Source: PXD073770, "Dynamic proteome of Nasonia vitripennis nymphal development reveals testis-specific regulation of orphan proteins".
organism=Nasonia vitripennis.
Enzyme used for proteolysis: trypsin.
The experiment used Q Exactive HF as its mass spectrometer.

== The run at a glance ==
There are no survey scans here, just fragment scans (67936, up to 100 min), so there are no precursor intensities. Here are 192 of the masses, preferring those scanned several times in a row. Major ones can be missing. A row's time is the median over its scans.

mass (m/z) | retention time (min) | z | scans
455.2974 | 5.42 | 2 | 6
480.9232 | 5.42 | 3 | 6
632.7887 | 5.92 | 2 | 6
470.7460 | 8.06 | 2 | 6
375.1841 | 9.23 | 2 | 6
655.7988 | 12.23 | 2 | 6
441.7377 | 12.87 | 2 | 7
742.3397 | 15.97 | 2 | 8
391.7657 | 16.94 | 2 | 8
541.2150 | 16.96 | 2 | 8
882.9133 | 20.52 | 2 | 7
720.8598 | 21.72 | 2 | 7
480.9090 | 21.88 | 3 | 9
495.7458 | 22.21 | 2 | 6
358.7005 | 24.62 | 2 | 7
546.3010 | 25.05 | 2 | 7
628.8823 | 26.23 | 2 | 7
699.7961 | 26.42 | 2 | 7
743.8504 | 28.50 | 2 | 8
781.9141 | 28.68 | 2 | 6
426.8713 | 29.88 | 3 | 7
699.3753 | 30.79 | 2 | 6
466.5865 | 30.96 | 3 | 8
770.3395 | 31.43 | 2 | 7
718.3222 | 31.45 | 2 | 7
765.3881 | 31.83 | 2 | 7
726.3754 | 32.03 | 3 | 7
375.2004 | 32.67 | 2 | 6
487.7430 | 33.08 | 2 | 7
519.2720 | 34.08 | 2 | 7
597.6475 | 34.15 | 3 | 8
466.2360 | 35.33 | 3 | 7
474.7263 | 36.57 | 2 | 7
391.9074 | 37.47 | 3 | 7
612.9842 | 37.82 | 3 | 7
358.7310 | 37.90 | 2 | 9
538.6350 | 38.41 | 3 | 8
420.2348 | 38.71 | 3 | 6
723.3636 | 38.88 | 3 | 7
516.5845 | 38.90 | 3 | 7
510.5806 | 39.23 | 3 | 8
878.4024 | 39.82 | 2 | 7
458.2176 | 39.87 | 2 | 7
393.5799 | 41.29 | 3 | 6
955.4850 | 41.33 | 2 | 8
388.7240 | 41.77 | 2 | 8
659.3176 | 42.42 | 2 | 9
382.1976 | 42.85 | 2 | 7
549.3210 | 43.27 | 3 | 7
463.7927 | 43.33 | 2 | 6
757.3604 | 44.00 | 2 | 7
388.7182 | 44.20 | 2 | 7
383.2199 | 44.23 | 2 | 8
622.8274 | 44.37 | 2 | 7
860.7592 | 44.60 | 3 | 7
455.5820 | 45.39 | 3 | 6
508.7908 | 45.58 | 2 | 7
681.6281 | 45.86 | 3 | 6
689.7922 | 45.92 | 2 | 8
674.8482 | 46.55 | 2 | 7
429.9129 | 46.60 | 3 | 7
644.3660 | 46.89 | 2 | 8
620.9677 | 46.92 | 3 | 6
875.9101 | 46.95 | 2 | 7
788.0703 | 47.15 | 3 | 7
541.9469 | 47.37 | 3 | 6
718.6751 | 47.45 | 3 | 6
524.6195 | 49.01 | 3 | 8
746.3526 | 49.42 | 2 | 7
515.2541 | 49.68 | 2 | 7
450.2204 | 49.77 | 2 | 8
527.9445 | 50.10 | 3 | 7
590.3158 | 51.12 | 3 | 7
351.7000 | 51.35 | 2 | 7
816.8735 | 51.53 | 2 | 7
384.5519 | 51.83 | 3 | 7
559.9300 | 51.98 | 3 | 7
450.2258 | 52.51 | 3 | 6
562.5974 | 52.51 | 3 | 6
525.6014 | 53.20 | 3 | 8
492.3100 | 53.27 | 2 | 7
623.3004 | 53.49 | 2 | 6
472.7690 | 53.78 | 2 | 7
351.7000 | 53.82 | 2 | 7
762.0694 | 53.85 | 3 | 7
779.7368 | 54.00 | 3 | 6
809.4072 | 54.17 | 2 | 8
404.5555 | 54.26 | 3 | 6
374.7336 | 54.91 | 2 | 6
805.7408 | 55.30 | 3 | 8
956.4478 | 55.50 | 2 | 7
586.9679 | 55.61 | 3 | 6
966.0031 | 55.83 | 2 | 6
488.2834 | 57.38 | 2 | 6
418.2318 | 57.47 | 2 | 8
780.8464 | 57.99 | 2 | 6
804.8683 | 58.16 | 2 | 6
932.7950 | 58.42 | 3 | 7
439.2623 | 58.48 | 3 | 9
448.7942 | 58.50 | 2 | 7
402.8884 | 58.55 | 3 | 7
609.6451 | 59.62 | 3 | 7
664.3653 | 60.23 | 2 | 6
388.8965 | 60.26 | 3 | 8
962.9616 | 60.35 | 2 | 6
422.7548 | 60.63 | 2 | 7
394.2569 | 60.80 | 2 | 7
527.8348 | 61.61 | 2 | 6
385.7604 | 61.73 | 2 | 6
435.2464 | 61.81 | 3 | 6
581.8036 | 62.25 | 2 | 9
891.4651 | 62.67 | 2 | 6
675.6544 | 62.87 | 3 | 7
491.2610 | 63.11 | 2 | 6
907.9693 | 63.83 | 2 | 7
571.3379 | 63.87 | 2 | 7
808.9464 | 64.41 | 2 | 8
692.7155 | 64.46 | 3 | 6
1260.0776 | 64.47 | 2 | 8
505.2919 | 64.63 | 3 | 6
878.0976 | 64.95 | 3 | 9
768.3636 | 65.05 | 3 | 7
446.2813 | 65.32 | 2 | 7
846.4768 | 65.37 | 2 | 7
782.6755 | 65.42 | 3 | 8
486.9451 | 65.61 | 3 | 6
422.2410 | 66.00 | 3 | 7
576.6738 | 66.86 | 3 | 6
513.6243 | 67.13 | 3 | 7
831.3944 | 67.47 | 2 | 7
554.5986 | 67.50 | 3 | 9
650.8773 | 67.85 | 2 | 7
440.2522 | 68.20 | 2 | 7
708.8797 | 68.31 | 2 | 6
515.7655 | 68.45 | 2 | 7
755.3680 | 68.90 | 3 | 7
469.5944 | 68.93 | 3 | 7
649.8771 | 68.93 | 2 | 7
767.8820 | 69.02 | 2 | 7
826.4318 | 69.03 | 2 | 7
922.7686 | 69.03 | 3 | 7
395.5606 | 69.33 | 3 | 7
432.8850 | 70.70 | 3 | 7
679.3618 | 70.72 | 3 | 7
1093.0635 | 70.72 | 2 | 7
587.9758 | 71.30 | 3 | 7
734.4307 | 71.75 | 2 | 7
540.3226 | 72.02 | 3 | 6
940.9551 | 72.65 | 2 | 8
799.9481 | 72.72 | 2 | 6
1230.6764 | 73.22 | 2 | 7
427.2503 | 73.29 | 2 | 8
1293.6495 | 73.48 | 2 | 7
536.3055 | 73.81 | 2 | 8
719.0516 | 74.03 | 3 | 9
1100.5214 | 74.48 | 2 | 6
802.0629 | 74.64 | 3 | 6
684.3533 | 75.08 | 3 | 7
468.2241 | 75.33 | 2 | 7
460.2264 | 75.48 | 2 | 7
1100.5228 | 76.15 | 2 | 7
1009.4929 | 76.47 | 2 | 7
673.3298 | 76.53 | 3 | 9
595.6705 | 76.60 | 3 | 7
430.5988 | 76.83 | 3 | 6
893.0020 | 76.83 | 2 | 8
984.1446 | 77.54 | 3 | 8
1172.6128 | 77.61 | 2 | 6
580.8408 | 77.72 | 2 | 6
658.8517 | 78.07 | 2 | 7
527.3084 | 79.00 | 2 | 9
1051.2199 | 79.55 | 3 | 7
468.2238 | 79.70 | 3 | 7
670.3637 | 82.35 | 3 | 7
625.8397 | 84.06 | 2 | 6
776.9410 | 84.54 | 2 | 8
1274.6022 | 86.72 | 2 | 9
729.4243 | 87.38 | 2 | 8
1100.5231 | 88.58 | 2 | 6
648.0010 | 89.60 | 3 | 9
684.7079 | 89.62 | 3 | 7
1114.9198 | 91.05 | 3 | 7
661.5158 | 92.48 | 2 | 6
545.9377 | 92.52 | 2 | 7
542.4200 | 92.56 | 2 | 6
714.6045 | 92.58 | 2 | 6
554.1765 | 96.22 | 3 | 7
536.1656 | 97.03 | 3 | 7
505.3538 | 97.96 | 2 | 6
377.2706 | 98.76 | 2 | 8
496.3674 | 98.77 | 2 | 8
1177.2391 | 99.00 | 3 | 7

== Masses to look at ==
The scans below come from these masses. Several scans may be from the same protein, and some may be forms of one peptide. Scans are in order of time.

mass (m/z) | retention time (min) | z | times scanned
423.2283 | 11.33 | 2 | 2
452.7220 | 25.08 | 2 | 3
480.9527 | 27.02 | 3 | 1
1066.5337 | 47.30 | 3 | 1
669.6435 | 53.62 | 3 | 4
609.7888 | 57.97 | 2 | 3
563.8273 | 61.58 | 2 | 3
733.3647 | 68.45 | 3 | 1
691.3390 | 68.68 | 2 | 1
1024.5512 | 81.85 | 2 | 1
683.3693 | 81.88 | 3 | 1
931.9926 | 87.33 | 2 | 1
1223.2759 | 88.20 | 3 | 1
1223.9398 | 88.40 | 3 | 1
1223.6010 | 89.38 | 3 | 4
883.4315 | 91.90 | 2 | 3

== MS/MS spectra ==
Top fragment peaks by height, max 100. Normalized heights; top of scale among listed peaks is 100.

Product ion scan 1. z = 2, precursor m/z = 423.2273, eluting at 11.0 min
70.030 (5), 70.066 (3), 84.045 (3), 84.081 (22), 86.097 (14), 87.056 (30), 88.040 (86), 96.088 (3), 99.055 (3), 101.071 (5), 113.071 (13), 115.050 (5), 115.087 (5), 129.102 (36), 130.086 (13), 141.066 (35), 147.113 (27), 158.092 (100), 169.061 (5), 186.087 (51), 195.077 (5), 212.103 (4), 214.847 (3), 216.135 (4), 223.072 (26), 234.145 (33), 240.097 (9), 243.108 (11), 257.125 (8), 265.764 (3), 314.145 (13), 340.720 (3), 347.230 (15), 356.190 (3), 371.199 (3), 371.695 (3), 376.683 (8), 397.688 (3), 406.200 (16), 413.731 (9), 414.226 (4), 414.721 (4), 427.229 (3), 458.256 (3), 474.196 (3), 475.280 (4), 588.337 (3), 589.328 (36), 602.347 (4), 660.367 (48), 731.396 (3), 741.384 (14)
Ranking: {"NAANQLSK": "near certain, 99%"}
Peak labels: 84.045 imm Q-NH3; 84.081 imm K-NH3; 86.097 imm L/I; 87.056 a1; 101.071 imm Q; 129.102 y1-H2O; 130.086 y1-NH3; 147.113 y1; 158.092 a2; 169.061 b2-NH3; 186.087 b2; 216.135 y2-H2O; 234.145 y2; 240.097 b3-NH3; 243.108 internal-NQ; 257.125 b3; 314.145 internal-ANQ; 347.230 y3; 356.190 internal-NQL; 414.226 precursor-H2O(2+); 427.229 internal-ANQL; 458.256 y4-NH3; 475.280 y4; 589.328 y5; 660.367 y6; 731.396 y7

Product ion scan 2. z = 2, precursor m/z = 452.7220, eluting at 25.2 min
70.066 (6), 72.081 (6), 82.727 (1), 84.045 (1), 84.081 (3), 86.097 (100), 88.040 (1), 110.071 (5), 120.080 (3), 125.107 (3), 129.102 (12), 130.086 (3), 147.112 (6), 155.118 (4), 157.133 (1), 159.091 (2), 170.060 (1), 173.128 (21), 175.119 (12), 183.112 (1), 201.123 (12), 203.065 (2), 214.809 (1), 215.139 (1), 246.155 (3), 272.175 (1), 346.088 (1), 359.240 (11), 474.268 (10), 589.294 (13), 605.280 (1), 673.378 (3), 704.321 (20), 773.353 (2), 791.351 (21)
Ranking: {"LSDDDIAR": "near certain, 99%"}
Peak labels: 86.097 imm L/I; 88.040 imm D; 173.128 a2; 175.119 y1; 183.112 b2-H2O; 201.123 b2; 203.065 internal-SD; 246.155 y2; 346.088 internal-DDD; 359.240 y3; 474.268 y4; 589.294 y5; 704.321 y6; 791.351 y7

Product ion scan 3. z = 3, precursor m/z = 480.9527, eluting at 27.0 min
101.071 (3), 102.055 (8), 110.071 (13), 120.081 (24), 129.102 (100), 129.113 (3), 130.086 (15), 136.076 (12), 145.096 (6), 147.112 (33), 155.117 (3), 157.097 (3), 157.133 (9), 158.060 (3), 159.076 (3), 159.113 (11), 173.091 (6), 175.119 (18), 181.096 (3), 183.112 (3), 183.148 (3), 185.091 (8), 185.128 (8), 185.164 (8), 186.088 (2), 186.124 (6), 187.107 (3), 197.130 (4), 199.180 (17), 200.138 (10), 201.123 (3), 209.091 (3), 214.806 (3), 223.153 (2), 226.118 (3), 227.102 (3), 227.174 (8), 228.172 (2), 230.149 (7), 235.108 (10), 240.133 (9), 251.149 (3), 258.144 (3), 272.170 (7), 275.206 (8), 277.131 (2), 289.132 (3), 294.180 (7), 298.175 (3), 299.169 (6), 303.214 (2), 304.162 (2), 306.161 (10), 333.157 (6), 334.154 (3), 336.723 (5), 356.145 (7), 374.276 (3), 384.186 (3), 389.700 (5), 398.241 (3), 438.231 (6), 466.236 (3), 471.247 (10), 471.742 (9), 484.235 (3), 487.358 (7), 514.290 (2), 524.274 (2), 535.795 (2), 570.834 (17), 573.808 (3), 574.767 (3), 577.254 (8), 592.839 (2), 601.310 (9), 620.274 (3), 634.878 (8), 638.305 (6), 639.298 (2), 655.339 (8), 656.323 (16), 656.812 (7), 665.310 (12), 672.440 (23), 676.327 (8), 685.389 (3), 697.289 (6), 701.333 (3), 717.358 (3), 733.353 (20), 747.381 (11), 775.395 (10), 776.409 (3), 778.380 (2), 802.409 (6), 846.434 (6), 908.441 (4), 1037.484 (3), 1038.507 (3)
Ranking: {"ATKPEEIGQLVKK": "near certain, 99%"}
Peak labels: 101.071 imm Q; 102.055 imm E; 129.102 y1-H2O; 130.086 y1-NH3; 145.096 a2; 147.112 y1; 173.091 b2; 275.206 y2; 299.169 internal-IGQ; 336.723 y6(2+); 356.145 internal-PEE; 374.276 y3; 398.241 b4; 484.235 internal-KPEE; 487.358 y4; 570.834 y10(2+); 634.878 y11(2+); 638.305 b6-H2O; 639.298 b6-NH3; 656.323 b6; 672.440 y6

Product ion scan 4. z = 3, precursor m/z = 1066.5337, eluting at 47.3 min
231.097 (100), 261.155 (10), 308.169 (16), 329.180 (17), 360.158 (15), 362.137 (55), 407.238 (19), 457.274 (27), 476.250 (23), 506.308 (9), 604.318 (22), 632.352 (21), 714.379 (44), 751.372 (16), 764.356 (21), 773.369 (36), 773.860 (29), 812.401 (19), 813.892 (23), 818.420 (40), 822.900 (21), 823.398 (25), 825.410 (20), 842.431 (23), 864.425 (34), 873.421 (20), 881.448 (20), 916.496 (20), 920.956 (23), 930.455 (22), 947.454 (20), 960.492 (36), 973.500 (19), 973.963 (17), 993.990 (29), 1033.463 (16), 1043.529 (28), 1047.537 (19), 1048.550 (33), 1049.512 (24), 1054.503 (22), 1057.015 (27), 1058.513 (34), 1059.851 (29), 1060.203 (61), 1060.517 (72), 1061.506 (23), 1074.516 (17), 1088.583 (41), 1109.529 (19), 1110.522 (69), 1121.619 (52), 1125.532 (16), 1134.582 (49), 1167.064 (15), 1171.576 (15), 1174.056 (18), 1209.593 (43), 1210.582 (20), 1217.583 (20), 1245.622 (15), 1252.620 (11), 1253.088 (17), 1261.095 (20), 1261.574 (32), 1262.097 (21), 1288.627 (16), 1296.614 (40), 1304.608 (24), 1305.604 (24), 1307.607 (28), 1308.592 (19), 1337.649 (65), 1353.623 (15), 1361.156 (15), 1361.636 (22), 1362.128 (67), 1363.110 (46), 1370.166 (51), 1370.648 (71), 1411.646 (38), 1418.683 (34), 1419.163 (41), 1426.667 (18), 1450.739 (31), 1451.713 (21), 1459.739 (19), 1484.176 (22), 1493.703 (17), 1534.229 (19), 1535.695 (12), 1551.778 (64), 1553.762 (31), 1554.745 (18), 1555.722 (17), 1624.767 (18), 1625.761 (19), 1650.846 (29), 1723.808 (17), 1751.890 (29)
Ranking: unidentified

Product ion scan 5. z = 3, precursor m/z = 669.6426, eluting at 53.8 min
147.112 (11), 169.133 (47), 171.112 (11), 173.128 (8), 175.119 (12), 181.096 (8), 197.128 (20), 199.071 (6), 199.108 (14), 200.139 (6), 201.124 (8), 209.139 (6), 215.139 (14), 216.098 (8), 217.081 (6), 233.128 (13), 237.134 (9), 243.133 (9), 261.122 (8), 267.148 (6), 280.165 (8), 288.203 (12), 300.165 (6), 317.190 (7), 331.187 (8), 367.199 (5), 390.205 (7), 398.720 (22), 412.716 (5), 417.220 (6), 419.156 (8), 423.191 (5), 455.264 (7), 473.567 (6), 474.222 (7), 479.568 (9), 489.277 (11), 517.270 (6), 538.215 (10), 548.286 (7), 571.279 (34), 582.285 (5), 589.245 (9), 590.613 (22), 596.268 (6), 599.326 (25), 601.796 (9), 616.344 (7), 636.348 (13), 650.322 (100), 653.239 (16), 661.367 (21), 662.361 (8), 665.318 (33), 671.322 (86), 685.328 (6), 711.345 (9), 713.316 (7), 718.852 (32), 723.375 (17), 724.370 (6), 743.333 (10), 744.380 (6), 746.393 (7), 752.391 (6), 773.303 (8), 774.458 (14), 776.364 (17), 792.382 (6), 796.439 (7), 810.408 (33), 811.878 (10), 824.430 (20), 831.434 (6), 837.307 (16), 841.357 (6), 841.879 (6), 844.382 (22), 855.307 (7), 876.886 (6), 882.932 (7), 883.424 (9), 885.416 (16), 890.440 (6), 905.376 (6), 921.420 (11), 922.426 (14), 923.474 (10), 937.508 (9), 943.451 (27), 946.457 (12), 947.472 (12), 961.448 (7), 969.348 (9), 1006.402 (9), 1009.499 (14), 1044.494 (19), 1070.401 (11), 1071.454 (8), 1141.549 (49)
Ranking: none found

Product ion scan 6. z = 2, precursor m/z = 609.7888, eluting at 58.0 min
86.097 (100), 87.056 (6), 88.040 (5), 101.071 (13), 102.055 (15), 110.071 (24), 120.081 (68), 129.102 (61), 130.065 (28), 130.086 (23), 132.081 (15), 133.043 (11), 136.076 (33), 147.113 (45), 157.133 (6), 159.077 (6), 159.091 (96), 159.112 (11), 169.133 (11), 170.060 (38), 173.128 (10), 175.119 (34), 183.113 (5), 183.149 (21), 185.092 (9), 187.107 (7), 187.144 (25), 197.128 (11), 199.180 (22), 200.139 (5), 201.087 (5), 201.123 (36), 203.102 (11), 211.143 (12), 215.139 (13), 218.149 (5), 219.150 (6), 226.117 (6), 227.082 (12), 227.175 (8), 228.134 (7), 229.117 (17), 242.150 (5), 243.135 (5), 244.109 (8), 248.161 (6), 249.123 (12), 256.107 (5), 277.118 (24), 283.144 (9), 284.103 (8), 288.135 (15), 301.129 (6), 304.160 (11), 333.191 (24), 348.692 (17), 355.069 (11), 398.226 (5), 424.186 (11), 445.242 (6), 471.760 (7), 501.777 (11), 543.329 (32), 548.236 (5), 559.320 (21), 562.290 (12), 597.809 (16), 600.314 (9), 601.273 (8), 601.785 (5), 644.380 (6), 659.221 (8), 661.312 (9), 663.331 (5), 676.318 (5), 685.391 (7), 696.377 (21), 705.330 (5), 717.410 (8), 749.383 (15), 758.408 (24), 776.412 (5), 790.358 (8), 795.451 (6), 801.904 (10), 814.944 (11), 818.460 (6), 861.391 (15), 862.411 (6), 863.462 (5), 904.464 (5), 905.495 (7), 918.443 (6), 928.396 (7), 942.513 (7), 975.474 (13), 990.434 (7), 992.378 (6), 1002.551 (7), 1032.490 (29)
Ranking: {"WGGC[+57.0215]NTPLWK": "near certain, 99%"}
Peak labels: 86.097 imm L/I; 87.056 imm N; 129.102 y1-H2O; 130.086 y1-NH3; 133.043 imm C(cam); 147.113 y1; 159.091 imm W; 244.109 b2; 301.129 b3; 333.191 y2; 543.329 y4; 601.273 precursor-NH3(2+); 644.380 y5; 659.221 b6-NH3; 758.408 y6; 918.443 y7; 975.474 y8; 1032.490 y9

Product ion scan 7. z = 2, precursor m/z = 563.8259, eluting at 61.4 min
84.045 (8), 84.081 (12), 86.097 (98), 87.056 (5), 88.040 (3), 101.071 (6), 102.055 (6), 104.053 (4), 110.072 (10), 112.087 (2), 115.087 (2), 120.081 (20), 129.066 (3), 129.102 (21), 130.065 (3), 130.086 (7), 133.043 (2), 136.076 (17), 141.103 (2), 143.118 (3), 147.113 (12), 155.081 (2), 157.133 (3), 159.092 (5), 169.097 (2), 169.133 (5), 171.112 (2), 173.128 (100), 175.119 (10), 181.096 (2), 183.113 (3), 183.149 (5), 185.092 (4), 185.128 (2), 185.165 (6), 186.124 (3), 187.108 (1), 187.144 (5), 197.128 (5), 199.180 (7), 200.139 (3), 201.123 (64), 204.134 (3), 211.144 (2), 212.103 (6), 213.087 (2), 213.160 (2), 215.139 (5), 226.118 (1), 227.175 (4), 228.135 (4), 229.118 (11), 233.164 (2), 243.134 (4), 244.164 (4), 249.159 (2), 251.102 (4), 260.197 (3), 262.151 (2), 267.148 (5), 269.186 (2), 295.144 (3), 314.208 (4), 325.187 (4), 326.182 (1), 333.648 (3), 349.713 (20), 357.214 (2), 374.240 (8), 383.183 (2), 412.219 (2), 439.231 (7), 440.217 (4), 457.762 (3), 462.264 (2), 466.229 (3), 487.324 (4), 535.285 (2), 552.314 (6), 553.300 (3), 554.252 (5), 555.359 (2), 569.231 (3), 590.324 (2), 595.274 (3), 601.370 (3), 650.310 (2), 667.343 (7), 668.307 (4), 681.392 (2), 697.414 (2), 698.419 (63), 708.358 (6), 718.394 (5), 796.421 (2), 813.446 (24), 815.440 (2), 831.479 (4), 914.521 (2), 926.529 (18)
Ranking: {"TVILGEPNVGK": "long shot, 35%"}
Peak labels: 84.045 imm E-H2O; 84.081 imm K-NH3; 86.097 imm L/I; 87.056 imm N; 102.055 imm E; 129.102 y1-H2O; 130.086 y1-NH3; 143.118 internal-LG-CO; 147.113 y1; 171.112 internal-LG; 173.128 a2; 183.113 b2-H2O; 185.165 internal-VI-CO; 186.124 y2-H2O; 187.108 y2-NH3; 199.180 internal-IL-CO; 201.123 b2; 204.134 y2; 212.103 internal-PN; 213.160 internal-VI; 227.175 internal-IL; 314.208 b3; 440.217 internal-EPNV; 796.421 y8-NH3; 813.446 y8; 926.529 y9

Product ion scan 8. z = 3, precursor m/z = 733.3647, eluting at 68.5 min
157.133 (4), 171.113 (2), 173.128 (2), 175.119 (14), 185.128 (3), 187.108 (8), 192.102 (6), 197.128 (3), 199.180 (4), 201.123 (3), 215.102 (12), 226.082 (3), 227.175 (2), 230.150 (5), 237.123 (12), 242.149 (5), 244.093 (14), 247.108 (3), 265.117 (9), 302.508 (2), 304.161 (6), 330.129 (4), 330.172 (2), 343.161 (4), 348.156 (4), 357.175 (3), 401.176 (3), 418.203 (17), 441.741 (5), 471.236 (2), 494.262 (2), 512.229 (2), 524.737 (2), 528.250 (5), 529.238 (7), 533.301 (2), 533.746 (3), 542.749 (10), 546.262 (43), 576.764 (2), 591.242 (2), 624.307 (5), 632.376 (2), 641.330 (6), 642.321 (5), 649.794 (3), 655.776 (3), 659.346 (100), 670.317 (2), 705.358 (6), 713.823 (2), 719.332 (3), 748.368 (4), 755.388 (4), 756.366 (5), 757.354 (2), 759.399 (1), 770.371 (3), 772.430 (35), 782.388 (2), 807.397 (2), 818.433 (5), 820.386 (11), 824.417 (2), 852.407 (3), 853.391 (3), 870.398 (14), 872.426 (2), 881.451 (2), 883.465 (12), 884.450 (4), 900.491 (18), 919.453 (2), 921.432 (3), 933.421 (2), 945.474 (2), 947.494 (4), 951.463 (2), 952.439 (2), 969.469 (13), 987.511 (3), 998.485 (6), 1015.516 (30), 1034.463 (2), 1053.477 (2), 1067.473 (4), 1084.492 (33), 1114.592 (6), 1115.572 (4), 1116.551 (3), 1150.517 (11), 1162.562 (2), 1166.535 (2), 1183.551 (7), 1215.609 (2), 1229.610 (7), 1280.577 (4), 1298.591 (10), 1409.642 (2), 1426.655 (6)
Ranking: no confident match

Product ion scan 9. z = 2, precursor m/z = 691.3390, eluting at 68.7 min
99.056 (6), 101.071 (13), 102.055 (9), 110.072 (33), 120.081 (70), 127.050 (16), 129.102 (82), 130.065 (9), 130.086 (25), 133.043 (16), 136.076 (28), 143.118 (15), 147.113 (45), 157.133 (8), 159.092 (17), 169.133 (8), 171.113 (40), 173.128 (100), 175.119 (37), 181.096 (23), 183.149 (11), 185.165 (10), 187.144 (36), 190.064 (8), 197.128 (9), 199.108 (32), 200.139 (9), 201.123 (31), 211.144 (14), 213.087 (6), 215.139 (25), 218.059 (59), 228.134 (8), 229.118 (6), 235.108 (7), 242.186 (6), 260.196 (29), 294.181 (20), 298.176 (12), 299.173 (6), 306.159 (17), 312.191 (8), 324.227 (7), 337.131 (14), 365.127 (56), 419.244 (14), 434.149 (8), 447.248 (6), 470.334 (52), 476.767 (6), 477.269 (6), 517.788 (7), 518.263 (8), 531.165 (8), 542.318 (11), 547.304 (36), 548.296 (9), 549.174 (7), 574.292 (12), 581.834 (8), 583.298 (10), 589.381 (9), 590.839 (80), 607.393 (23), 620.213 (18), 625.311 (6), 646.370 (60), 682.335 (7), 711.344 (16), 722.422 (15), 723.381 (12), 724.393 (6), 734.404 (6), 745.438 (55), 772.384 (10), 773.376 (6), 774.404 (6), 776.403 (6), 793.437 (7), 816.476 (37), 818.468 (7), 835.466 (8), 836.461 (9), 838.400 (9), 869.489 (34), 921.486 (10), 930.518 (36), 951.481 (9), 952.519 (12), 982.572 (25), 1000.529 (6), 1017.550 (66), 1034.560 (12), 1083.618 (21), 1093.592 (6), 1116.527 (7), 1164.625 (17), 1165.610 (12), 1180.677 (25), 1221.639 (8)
Ranking: {"C[+57.0215]GFSNAVVQIMR": "near certain, 99%"}
Peak labels: 101.071 imm Q; 120.081 imm F; 133.043 a1; 175.119 y1; 190.064 a2; 218.059 b2; 306.159 y2; 337.131 a3; 365.127 b3; 419.244 y3; 434.149 b4-H2O; 547.304 y4; 549.174 b5-NH3; 620.213 b6-NH3; 646.370 y5; 682.335 precursor-H2O(2+); 745.438 y6; 816.476 y7; 930.518 y8; 1000.529 y9-NH3; 1017.550 y9; 1164.625 y10; 1221.639 y11

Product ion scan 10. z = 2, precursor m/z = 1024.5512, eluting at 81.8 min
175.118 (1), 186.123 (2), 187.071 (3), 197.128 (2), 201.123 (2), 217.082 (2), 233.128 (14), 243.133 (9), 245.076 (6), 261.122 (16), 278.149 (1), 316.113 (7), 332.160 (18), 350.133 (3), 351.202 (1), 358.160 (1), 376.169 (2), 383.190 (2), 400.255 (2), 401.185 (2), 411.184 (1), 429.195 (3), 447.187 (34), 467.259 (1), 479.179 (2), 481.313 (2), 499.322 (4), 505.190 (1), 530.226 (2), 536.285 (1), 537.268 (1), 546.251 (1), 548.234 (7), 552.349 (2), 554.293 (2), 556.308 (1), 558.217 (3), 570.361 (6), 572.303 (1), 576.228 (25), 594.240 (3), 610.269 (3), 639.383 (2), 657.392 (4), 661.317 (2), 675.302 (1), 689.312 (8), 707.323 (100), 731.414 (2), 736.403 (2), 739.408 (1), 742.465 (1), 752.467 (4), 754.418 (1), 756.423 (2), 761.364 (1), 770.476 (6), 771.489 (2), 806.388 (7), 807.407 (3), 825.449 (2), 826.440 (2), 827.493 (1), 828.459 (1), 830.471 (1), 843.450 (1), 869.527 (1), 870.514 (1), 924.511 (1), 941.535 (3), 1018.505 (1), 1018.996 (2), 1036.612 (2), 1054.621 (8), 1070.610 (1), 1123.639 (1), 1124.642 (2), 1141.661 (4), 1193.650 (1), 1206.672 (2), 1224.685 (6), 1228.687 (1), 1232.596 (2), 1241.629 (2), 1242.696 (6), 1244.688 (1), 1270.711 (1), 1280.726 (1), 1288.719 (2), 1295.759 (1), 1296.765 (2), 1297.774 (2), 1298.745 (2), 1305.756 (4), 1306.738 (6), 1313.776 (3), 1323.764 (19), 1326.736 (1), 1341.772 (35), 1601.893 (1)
Ranking: {"GKLTVASIGNLSTVPYADEL": "near certain, 99%"}
Peak labels: 186.123 b2; 187.071 internal-AD; 197.128 internal-VP; 201.123 internal-TV; 217.082 internal-DE-CO; 233.128 internal-PY-CO; 243.133 y2-H2O; 245.076 internal-DE; 261.122 internal-PY; 316.113 internal-ADE; 332.160 internal-PYA; 350.133 internal-YAD; 358.160 y3-H2O; 376.169 y3; 400.255 b4; 429.195 y4-H2O; 447.187 internal-PYAD; 479.179 internal-YADE; 481.313 b5-H2O; 499.322 b5; 552.349 b6-H2O; 570.361 b6; 576.228 internal-PYADE; 610.269 y5; 639.383 b7-H2O; 657.392 b7; 689.312 y6-H2O; 707.323 y6; 752.467 b8-H2O; 770.476 b8; 806.388 y7; 827.493 b9; 828.459 b17-NH3(2+); 924.511 b10-NH3; 941.535 b10; 1036.612 b11-H2O; 1054.621 b11; 1123.639 b12-H2O; 1124.642 b12-NH3; 1141.661 b12; 1224.685 b13-H2O; 1242.696 b13; 1313.776 a14; 1323.764 b14-H2O; 1341.772 b14; 1601.893 b16

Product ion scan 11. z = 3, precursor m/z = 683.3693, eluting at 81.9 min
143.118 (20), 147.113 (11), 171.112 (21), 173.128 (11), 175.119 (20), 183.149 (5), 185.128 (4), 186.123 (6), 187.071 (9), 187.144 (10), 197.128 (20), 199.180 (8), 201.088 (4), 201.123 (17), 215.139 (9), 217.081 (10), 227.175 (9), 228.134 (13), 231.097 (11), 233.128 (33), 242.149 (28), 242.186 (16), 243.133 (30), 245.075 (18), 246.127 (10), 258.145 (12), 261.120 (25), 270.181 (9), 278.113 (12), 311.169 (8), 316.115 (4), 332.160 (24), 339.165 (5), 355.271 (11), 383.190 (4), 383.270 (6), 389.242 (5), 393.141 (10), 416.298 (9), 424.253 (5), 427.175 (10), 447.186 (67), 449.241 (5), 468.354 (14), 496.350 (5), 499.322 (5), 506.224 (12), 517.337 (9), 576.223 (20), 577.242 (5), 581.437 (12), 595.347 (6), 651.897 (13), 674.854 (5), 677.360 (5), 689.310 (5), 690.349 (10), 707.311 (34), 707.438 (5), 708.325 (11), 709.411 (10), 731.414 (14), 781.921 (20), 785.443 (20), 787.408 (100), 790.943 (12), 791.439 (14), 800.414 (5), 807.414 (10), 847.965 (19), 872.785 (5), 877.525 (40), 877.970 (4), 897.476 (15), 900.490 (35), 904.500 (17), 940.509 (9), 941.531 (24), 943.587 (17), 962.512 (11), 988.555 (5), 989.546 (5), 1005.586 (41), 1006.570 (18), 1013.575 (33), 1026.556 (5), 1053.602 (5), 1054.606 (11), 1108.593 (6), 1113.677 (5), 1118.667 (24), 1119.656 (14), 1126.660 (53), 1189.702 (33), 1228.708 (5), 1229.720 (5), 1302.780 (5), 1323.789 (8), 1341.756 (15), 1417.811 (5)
Same neutral mass as scan 10, in a different charge state and at about the same time. The peaks in common include scan 10's b2, b5, b10, b11, b14 and y6.
Ranking: {"GKLTVASIGNLSTVPYADEL": "very likely, 90%"}
Peak labels: 186.123 b2; 243.133 y2-H2O; 499.322 b5; 677.360 precursor-H2O(3+); 689.310 y6-H2O; 707.311 y6; 941.531 b10; 1054.606 b11; 1323.789 b14-H2O; 1341.756 b14

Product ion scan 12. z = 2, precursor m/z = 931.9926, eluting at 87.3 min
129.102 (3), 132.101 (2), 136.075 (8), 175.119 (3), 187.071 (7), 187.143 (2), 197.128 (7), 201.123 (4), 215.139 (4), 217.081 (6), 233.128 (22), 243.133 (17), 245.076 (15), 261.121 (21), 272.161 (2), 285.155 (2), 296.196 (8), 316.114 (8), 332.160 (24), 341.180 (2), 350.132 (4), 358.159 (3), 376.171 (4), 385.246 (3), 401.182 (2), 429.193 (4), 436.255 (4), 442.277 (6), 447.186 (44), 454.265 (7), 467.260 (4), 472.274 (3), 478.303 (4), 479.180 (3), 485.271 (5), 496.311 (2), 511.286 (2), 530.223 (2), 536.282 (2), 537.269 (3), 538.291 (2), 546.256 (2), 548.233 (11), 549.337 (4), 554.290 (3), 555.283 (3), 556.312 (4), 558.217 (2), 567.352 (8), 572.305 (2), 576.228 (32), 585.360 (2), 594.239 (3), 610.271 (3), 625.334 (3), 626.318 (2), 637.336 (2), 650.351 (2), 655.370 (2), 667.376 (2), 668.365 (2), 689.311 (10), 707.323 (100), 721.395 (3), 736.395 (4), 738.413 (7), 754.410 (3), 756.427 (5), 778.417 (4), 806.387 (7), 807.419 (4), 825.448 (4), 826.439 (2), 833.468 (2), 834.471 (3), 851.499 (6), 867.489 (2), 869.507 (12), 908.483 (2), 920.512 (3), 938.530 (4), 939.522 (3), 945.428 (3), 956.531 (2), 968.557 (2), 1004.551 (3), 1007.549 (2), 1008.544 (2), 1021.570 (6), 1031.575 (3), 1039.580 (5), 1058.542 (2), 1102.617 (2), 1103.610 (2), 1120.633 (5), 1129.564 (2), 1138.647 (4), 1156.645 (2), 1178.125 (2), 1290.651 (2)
Against scan 11, this peptide measures about 185.12 Da lighter. The peaks in common include scan 11's y6. Shifted by that mass: scan 11's b10 to 756.427 (b8 here), b11 to 869.507 (b9 here), b14 to 1156.645 (b12 here).
Ranking: {"LTVASIGNLSTVPYADEL": "near certain, 99%"}
Peak labels: 132.101 y1; 136.075 imm Y; 187.071 internal-AD; 187.143 a2; 197.128 b2-H2O; 201.123 internal-TV; 215.139 b2; 217.081 internal-DE-CO; 233.128 internal-PY-CO; 243.133 y2-H2O; 245.076 internal-DE; 261.121 internal-PY; 272.161 internal-TVA; 285.155 internal-IGN; 296.196 b3-H2O; 316.114 internal-ADE; 332.160 internal-PYA; 350.132 internal-YAD; 358.159 y3-H2O; 376.171 y3; 385.246 b4; 429.193 y4-H2O; 447.186 internal-PYAD; 454.265 b5-H2O; 472.274 b5; 567.352 b6-H2O; 576.228 internal-PYADE; 585.360 b6; 610.271 y5; 689.311 y6-H2O; 707.323 y6; 738.413 b8-H2O; 756.427 b8; 806.387 y7; 851.499 b9-H2O; 869.507 b9; 938.530 b10-H2O; 939.522 b10-NH3; 956.531 b10; 1039.580 b11-H2O; 1138.647 b12-H2O; 1156.645 b12

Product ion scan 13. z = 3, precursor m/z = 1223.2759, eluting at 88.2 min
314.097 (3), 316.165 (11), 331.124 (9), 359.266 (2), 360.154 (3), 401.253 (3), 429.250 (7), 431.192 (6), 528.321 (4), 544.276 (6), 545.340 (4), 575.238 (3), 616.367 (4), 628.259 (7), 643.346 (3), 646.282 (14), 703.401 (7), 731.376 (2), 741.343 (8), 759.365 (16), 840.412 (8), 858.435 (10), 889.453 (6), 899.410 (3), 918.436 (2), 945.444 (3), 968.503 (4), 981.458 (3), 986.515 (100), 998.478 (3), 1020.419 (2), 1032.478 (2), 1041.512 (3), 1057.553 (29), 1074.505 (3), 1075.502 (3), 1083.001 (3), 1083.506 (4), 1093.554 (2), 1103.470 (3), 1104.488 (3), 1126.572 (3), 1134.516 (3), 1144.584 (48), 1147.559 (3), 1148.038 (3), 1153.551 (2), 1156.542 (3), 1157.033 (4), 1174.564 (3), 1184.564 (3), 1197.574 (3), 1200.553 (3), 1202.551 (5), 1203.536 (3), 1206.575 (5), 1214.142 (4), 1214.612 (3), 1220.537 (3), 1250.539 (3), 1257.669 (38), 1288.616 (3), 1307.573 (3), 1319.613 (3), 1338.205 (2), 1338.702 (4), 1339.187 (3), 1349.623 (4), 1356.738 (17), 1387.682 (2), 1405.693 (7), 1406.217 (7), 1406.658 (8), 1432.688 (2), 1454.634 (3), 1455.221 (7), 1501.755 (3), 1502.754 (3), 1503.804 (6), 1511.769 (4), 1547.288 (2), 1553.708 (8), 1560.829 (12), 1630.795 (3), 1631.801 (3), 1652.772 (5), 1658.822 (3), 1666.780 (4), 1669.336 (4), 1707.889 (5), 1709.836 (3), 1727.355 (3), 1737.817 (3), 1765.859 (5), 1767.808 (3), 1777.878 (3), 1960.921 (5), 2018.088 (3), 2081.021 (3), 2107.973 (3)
Ranking: {"SQDPFAIVSFNASHSDSGLFGFVLSAPGESAGELVK": "very likely, 90%"}
Peak labels: 314.097 b3-NH3; 316.165 internal-PFA; 331.124 b3; 359.266 y3; 360.154 internal-DPF; 429.250 internal-PFAI; 431.192 internal-DPFA; 528.321 internal-PFAIV; 575.238 b5; 616.367 y6; 646.282 b6; 703.401 y7; 731.376 a7; 759.365 b7; 840.412 b8-H2O; 858.435 b8; 889.453 y9; 968.503 y10-H2O; 986.515 y10; 1057.553 y11; 1075.502 b10-NH3; 1083.001 b21(2+); 1083.506 b21(2+) iso1; 1126.572 y12-H2O; 1144.584 y12; 1148.038 b22-NH3(2+); 1156.542 b22(2+); 1197.574 b23-NH3(2+); 1206.575 b11; 1257.669 y13; 1288.616 y26(2+); 1356.738 y14; 1405.693 y28(2+); 1455.221 y29(2+); 1502.754 y30-H2O(2+); 1503.804 y15; 1511.769 y30(2+); 1547.288 y31(2+); 1553.708 b31-NH3(2+); 1560.829 y16; 1669.336 y33(2+); 1707.889 y17; 1960.921 b19; 2107.973 b20

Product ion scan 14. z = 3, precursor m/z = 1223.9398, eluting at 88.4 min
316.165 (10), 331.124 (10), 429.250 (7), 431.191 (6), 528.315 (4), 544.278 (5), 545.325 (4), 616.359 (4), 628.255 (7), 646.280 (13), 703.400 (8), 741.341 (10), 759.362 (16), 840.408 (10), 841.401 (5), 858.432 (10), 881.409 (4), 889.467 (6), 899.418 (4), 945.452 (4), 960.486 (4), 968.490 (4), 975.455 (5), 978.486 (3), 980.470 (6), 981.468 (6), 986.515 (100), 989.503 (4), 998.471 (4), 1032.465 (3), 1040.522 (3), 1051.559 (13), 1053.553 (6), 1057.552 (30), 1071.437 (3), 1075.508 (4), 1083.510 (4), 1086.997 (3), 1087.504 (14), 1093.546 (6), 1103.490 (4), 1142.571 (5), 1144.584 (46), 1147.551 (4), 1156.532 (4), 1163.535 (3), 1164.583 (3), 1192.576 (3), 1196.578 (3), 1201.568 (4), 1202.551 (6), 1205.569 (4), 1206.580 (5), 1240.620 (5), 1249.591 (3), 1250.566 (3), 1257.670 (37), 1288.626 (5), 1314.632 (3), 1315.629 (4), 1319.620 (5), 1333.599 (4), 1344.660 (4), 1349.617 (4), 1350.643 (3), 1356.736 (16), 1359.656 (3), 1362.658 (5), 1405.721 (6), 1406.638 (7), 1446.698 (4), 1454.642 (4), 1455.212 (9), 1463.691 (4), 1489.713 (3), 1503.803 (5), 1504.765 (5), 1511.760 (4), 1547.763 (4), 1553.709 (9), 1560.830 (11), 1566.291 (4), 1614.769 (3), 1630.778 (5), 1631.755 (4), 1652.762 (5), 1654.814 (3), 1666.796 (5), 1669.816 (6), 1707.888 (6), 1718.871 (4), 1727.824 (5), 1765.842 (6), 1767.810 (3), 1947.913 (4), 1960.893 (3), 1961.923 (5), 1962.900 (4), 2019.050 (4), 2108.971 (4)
Ranking: {"SQDPFAIVSFNASHSDSGLFGFVLSAPGESAGELVK selected as M+2": "near certain, 99%"}
Peak labels: 316.165 internal-PFA; 331.124 b3; 429.250 internal-PFAI; 431.191 internal-DPFA; 528.315 internal-PFAIV; 545.325 y5; 616.359 y6; 646.280 b6; 703.400 y7; 759.362 b7; 840.408 b8-H2O; 841.401 b8-NH3; 858.432 b8; 889.467 y9; 945.452 b9; 968.490 y10-H2O; 986.515 y10; 1040.522 y21(2+); 1057.552 y11; 1075.508 b10-NH3; 1144.584 y12; 1156.532 b22(2+); 1206.580 b11; 1240.620 y13-NH3; 1257.670 y13; 1288.626 y26(2+); 1356.736 y14; 1446.698 y29-NH3(2+); 1455.212 y29(2+); 1503.803 y15; 1511.760 y30(2+); 1553.709 b31-NH3(2+); 1560.830 y16; 1707.888 y17; 1960.893 b19

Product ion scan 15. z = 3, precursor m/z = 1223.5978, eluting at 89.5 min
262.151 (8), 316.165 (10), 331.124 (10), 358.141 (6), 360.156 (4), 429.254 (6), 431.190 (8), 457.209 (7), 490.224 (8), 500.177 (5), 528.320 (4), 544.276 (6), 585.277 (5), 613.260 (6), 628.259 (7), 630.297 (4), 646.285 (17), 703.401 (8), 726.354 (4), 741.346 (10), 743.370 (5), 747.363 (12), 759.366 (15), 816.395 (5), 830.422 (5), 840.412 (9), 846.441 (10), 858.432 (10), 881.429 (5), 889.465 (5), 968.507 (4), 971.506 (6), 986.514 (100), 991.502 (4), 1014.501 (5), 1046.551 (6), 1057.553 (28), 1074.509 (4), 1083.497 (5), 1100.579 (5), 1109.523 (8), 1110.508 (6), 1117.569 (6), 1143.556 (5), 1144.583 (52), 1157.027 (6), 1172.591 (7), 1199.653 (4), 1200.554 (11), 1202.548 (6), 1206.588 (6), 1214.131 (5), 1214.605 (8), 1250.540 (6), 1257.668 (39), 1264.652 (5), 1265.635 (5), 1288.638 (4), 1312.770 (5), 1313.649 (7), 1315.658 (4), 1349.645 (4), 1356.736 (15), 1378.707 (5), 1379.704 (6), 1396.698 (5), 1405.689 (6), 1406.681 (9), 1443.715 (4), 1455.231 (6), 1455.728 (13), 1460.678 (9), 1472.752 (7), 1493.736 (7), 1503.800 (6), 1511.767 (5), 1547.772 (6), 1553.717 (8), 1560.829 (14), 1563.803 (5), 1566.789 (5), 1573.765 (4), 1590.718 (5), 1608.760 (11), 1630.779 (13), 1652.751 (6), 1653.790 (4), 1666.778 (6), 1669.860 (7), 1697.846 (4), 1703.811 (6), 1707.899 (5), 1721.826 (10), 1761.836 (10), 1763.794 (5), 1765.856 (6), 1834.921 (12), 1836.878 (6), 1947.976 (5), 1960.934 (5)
Ranking: {"SQDPFAIVSFNASHSDSGLFGFVLSAPGESAGELVK selected as M+1": "toss-up, 55%", "SQDPFAIVSFN[+0.9840]ASHSDSGLFGFVLSAPGESAGELVK": "long shot, 20%"}
The extra dalton could be deamidation or an isotope peak.
Peak labels, taking the likeliest candidate: 316.165 internal-PFA; 331.124 b3; 360.156 internal-DPF; 429.254 internal-PFAI; 431.190 internal-DPFA; 528.320 internal-PFAIV; 646.285 b6; 703.401 y7; 741.346 b7-H2O; 759.366 b7; 840.412 b8-H2O; 858.432 b8; 889.465 y9; 968.507 y10-H2O; 986.514 y10; 1057.553 y11; 1074.509 b10-H2O; 1143.556 y23-H2O(2+); 1144.583 y12; 1206.588 b11; 1257.668 y13; 1288.638 y26(2+); 1356.736 y14; 1396.698 y28-H2O(2+); 1405.689 y28(2+); 1455.231 y29(2+); 1455.728 y29(2+) iso1; 1503.800 y15; 1511.767 y30(2+); 1553.717 b31-NH3(2+); 1560.829 y16; 1707.899 y17; 1960.934 b19

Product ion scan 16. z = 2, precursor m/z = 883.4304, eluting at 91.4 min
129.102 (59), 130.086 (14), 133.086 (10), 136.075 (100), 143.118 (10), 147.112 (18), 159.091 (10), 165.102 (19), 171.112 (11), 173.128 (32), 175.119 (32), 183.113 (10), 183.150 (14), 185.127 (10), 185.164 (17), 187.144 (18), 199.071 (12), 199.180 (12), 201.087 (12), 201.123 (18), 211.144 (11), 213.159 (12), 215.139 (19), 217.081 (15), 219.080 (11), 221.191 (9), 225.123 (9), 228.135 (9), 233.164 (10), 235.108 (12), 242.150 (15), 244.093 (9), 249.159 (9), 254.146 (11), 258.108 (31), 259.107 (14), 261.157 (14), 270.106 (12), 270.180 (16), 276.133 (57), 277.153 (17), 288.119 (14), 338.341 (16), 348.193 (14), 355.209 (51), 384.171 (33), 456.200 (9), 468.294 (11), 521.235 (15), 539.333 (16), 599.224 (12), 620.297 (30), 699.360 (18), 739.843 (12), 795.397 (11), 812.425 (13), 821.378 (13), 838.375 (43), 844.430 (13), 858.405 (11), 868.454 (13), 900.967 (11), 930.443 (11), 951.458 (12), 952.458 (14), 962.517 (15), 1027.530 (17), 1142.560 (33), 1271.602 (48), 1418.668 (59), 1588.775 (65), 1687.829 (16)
Ranking: {"TEVFFRFQAEYSNK": "long shot, 25%", "TVEFFRFQAEYSNK": "long shot, 5%"}
The order of two neighbouring residues is in doubt.
Peak labels, taking the likeliest candidate: 129.102 y1-H2O; 130.086 y1-NH3; 136.075 imm Y; 147.112 y1; 261.157 y2; 348.193 y3; 821.378 y7-H2O; 1142.560 y9; 1271.602 y10-H2O; 1418.668 b11

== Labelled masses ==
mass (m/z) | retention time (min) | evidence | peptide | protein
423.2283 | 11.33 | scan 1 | NAANQLSK | Cytochrome b-c1 complex subunit 2, mitochondrial (A0A7M6UFT2)
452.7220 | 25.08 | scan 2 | LSDDDIAR | Cytochrome b-c1 complex subunit 2, mitochondrial (A0A7M6UFT2)
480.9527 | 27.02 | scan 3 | ATKPEEIGQLVKK | Glutaredoxin-related protein 5, mitochondrial (A0A7M7LMA5)
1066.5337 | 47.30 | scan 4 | unassigned | -
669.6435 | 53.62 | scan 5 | unassigned | -
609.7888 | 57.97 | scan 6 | WGGC[+57.0215]NTPLWK | Cytochrome b-c1 complex subunit 2, mitochondrial (A0A7M6UFT2)
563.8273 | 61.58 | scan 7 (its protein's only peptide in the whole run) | TVILGEPNVGK (only a guess) | TrmE-type G domain-containing protein (A0A7M7IRU9), if the peptide is right (rests on one peptide)
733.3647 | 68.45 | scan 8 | unassigned | -
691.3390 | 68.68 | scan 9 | C[+57.0215]GFSNAVVQIMR | Glutaredoxin-related protein 5, mitochondrial (A0A7M7LMA5)
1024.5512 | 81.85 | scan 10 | GKLTVASIGNLSTVPYADEL | Cytochrome b-c1 complex subunit 2, mitochondrial (A0A7M6UFT2)
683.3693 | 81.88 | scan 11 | GKLTVASIGNLSTVPYADEL | Cytochrome b-c1 complex subunit 2, mitochondrial (A0A7M6UFT2)
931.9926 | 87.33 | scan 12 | LTVASIGNLSTVPYADEL | Cytochrome b-c1 complex subunit 2, mitochondrial (A0A7M6UFT2)
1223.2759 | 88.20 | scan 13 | SQDPFAIVSFNASHSDSGLFGFVLSAPGESAGELVK | Cytochrome b-c1 complex subunit 2, mitochondrial (A0A7M6UFT2)
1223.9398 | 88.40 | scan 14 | SQDPFAIVSFNASHSDSGLFGFVLSAPGESAGELVK selected as M+2 | Cytochrome b-c1 complex subunit 2, mitochondrial (A0A7M6UFT2)
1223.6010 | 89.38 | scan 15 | SQDPFAIVSFNASHSDSGLFGFVLSAPGESAGELVK selected as M+1 (uncertain) | Cytochrome b-c1 complex subunit 2, mitochondrial (A0A7M6UFT2), if the peptide is right
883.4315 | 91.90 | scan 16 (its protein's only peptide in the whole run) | TEVFFRFQAEYSNK (only a guess) | Ig-like domain-containing protein (A0A7M7Q819), if the peptide is right (rests on one peptide)

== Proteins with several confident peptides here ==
- Scans 1, 2, 6, 10, 11, 12, 13 and 14: 6 peptides of Cytochrome b-c1 complex subunit 2, mitochondrial (100124277, A0A7M6UFT2). These scans cover residues 293-302, 308-343, 354-361 and 414-441 of its 441 residues. Scan 15 may belong here too.
- Scans 3 and 9: 2 peptides of Glutaredoxin-related protein 5, mitochondrial (100121623, A0A7M7LMA5). These scans cover residues 17-29 and 45-56 of its 142 residues.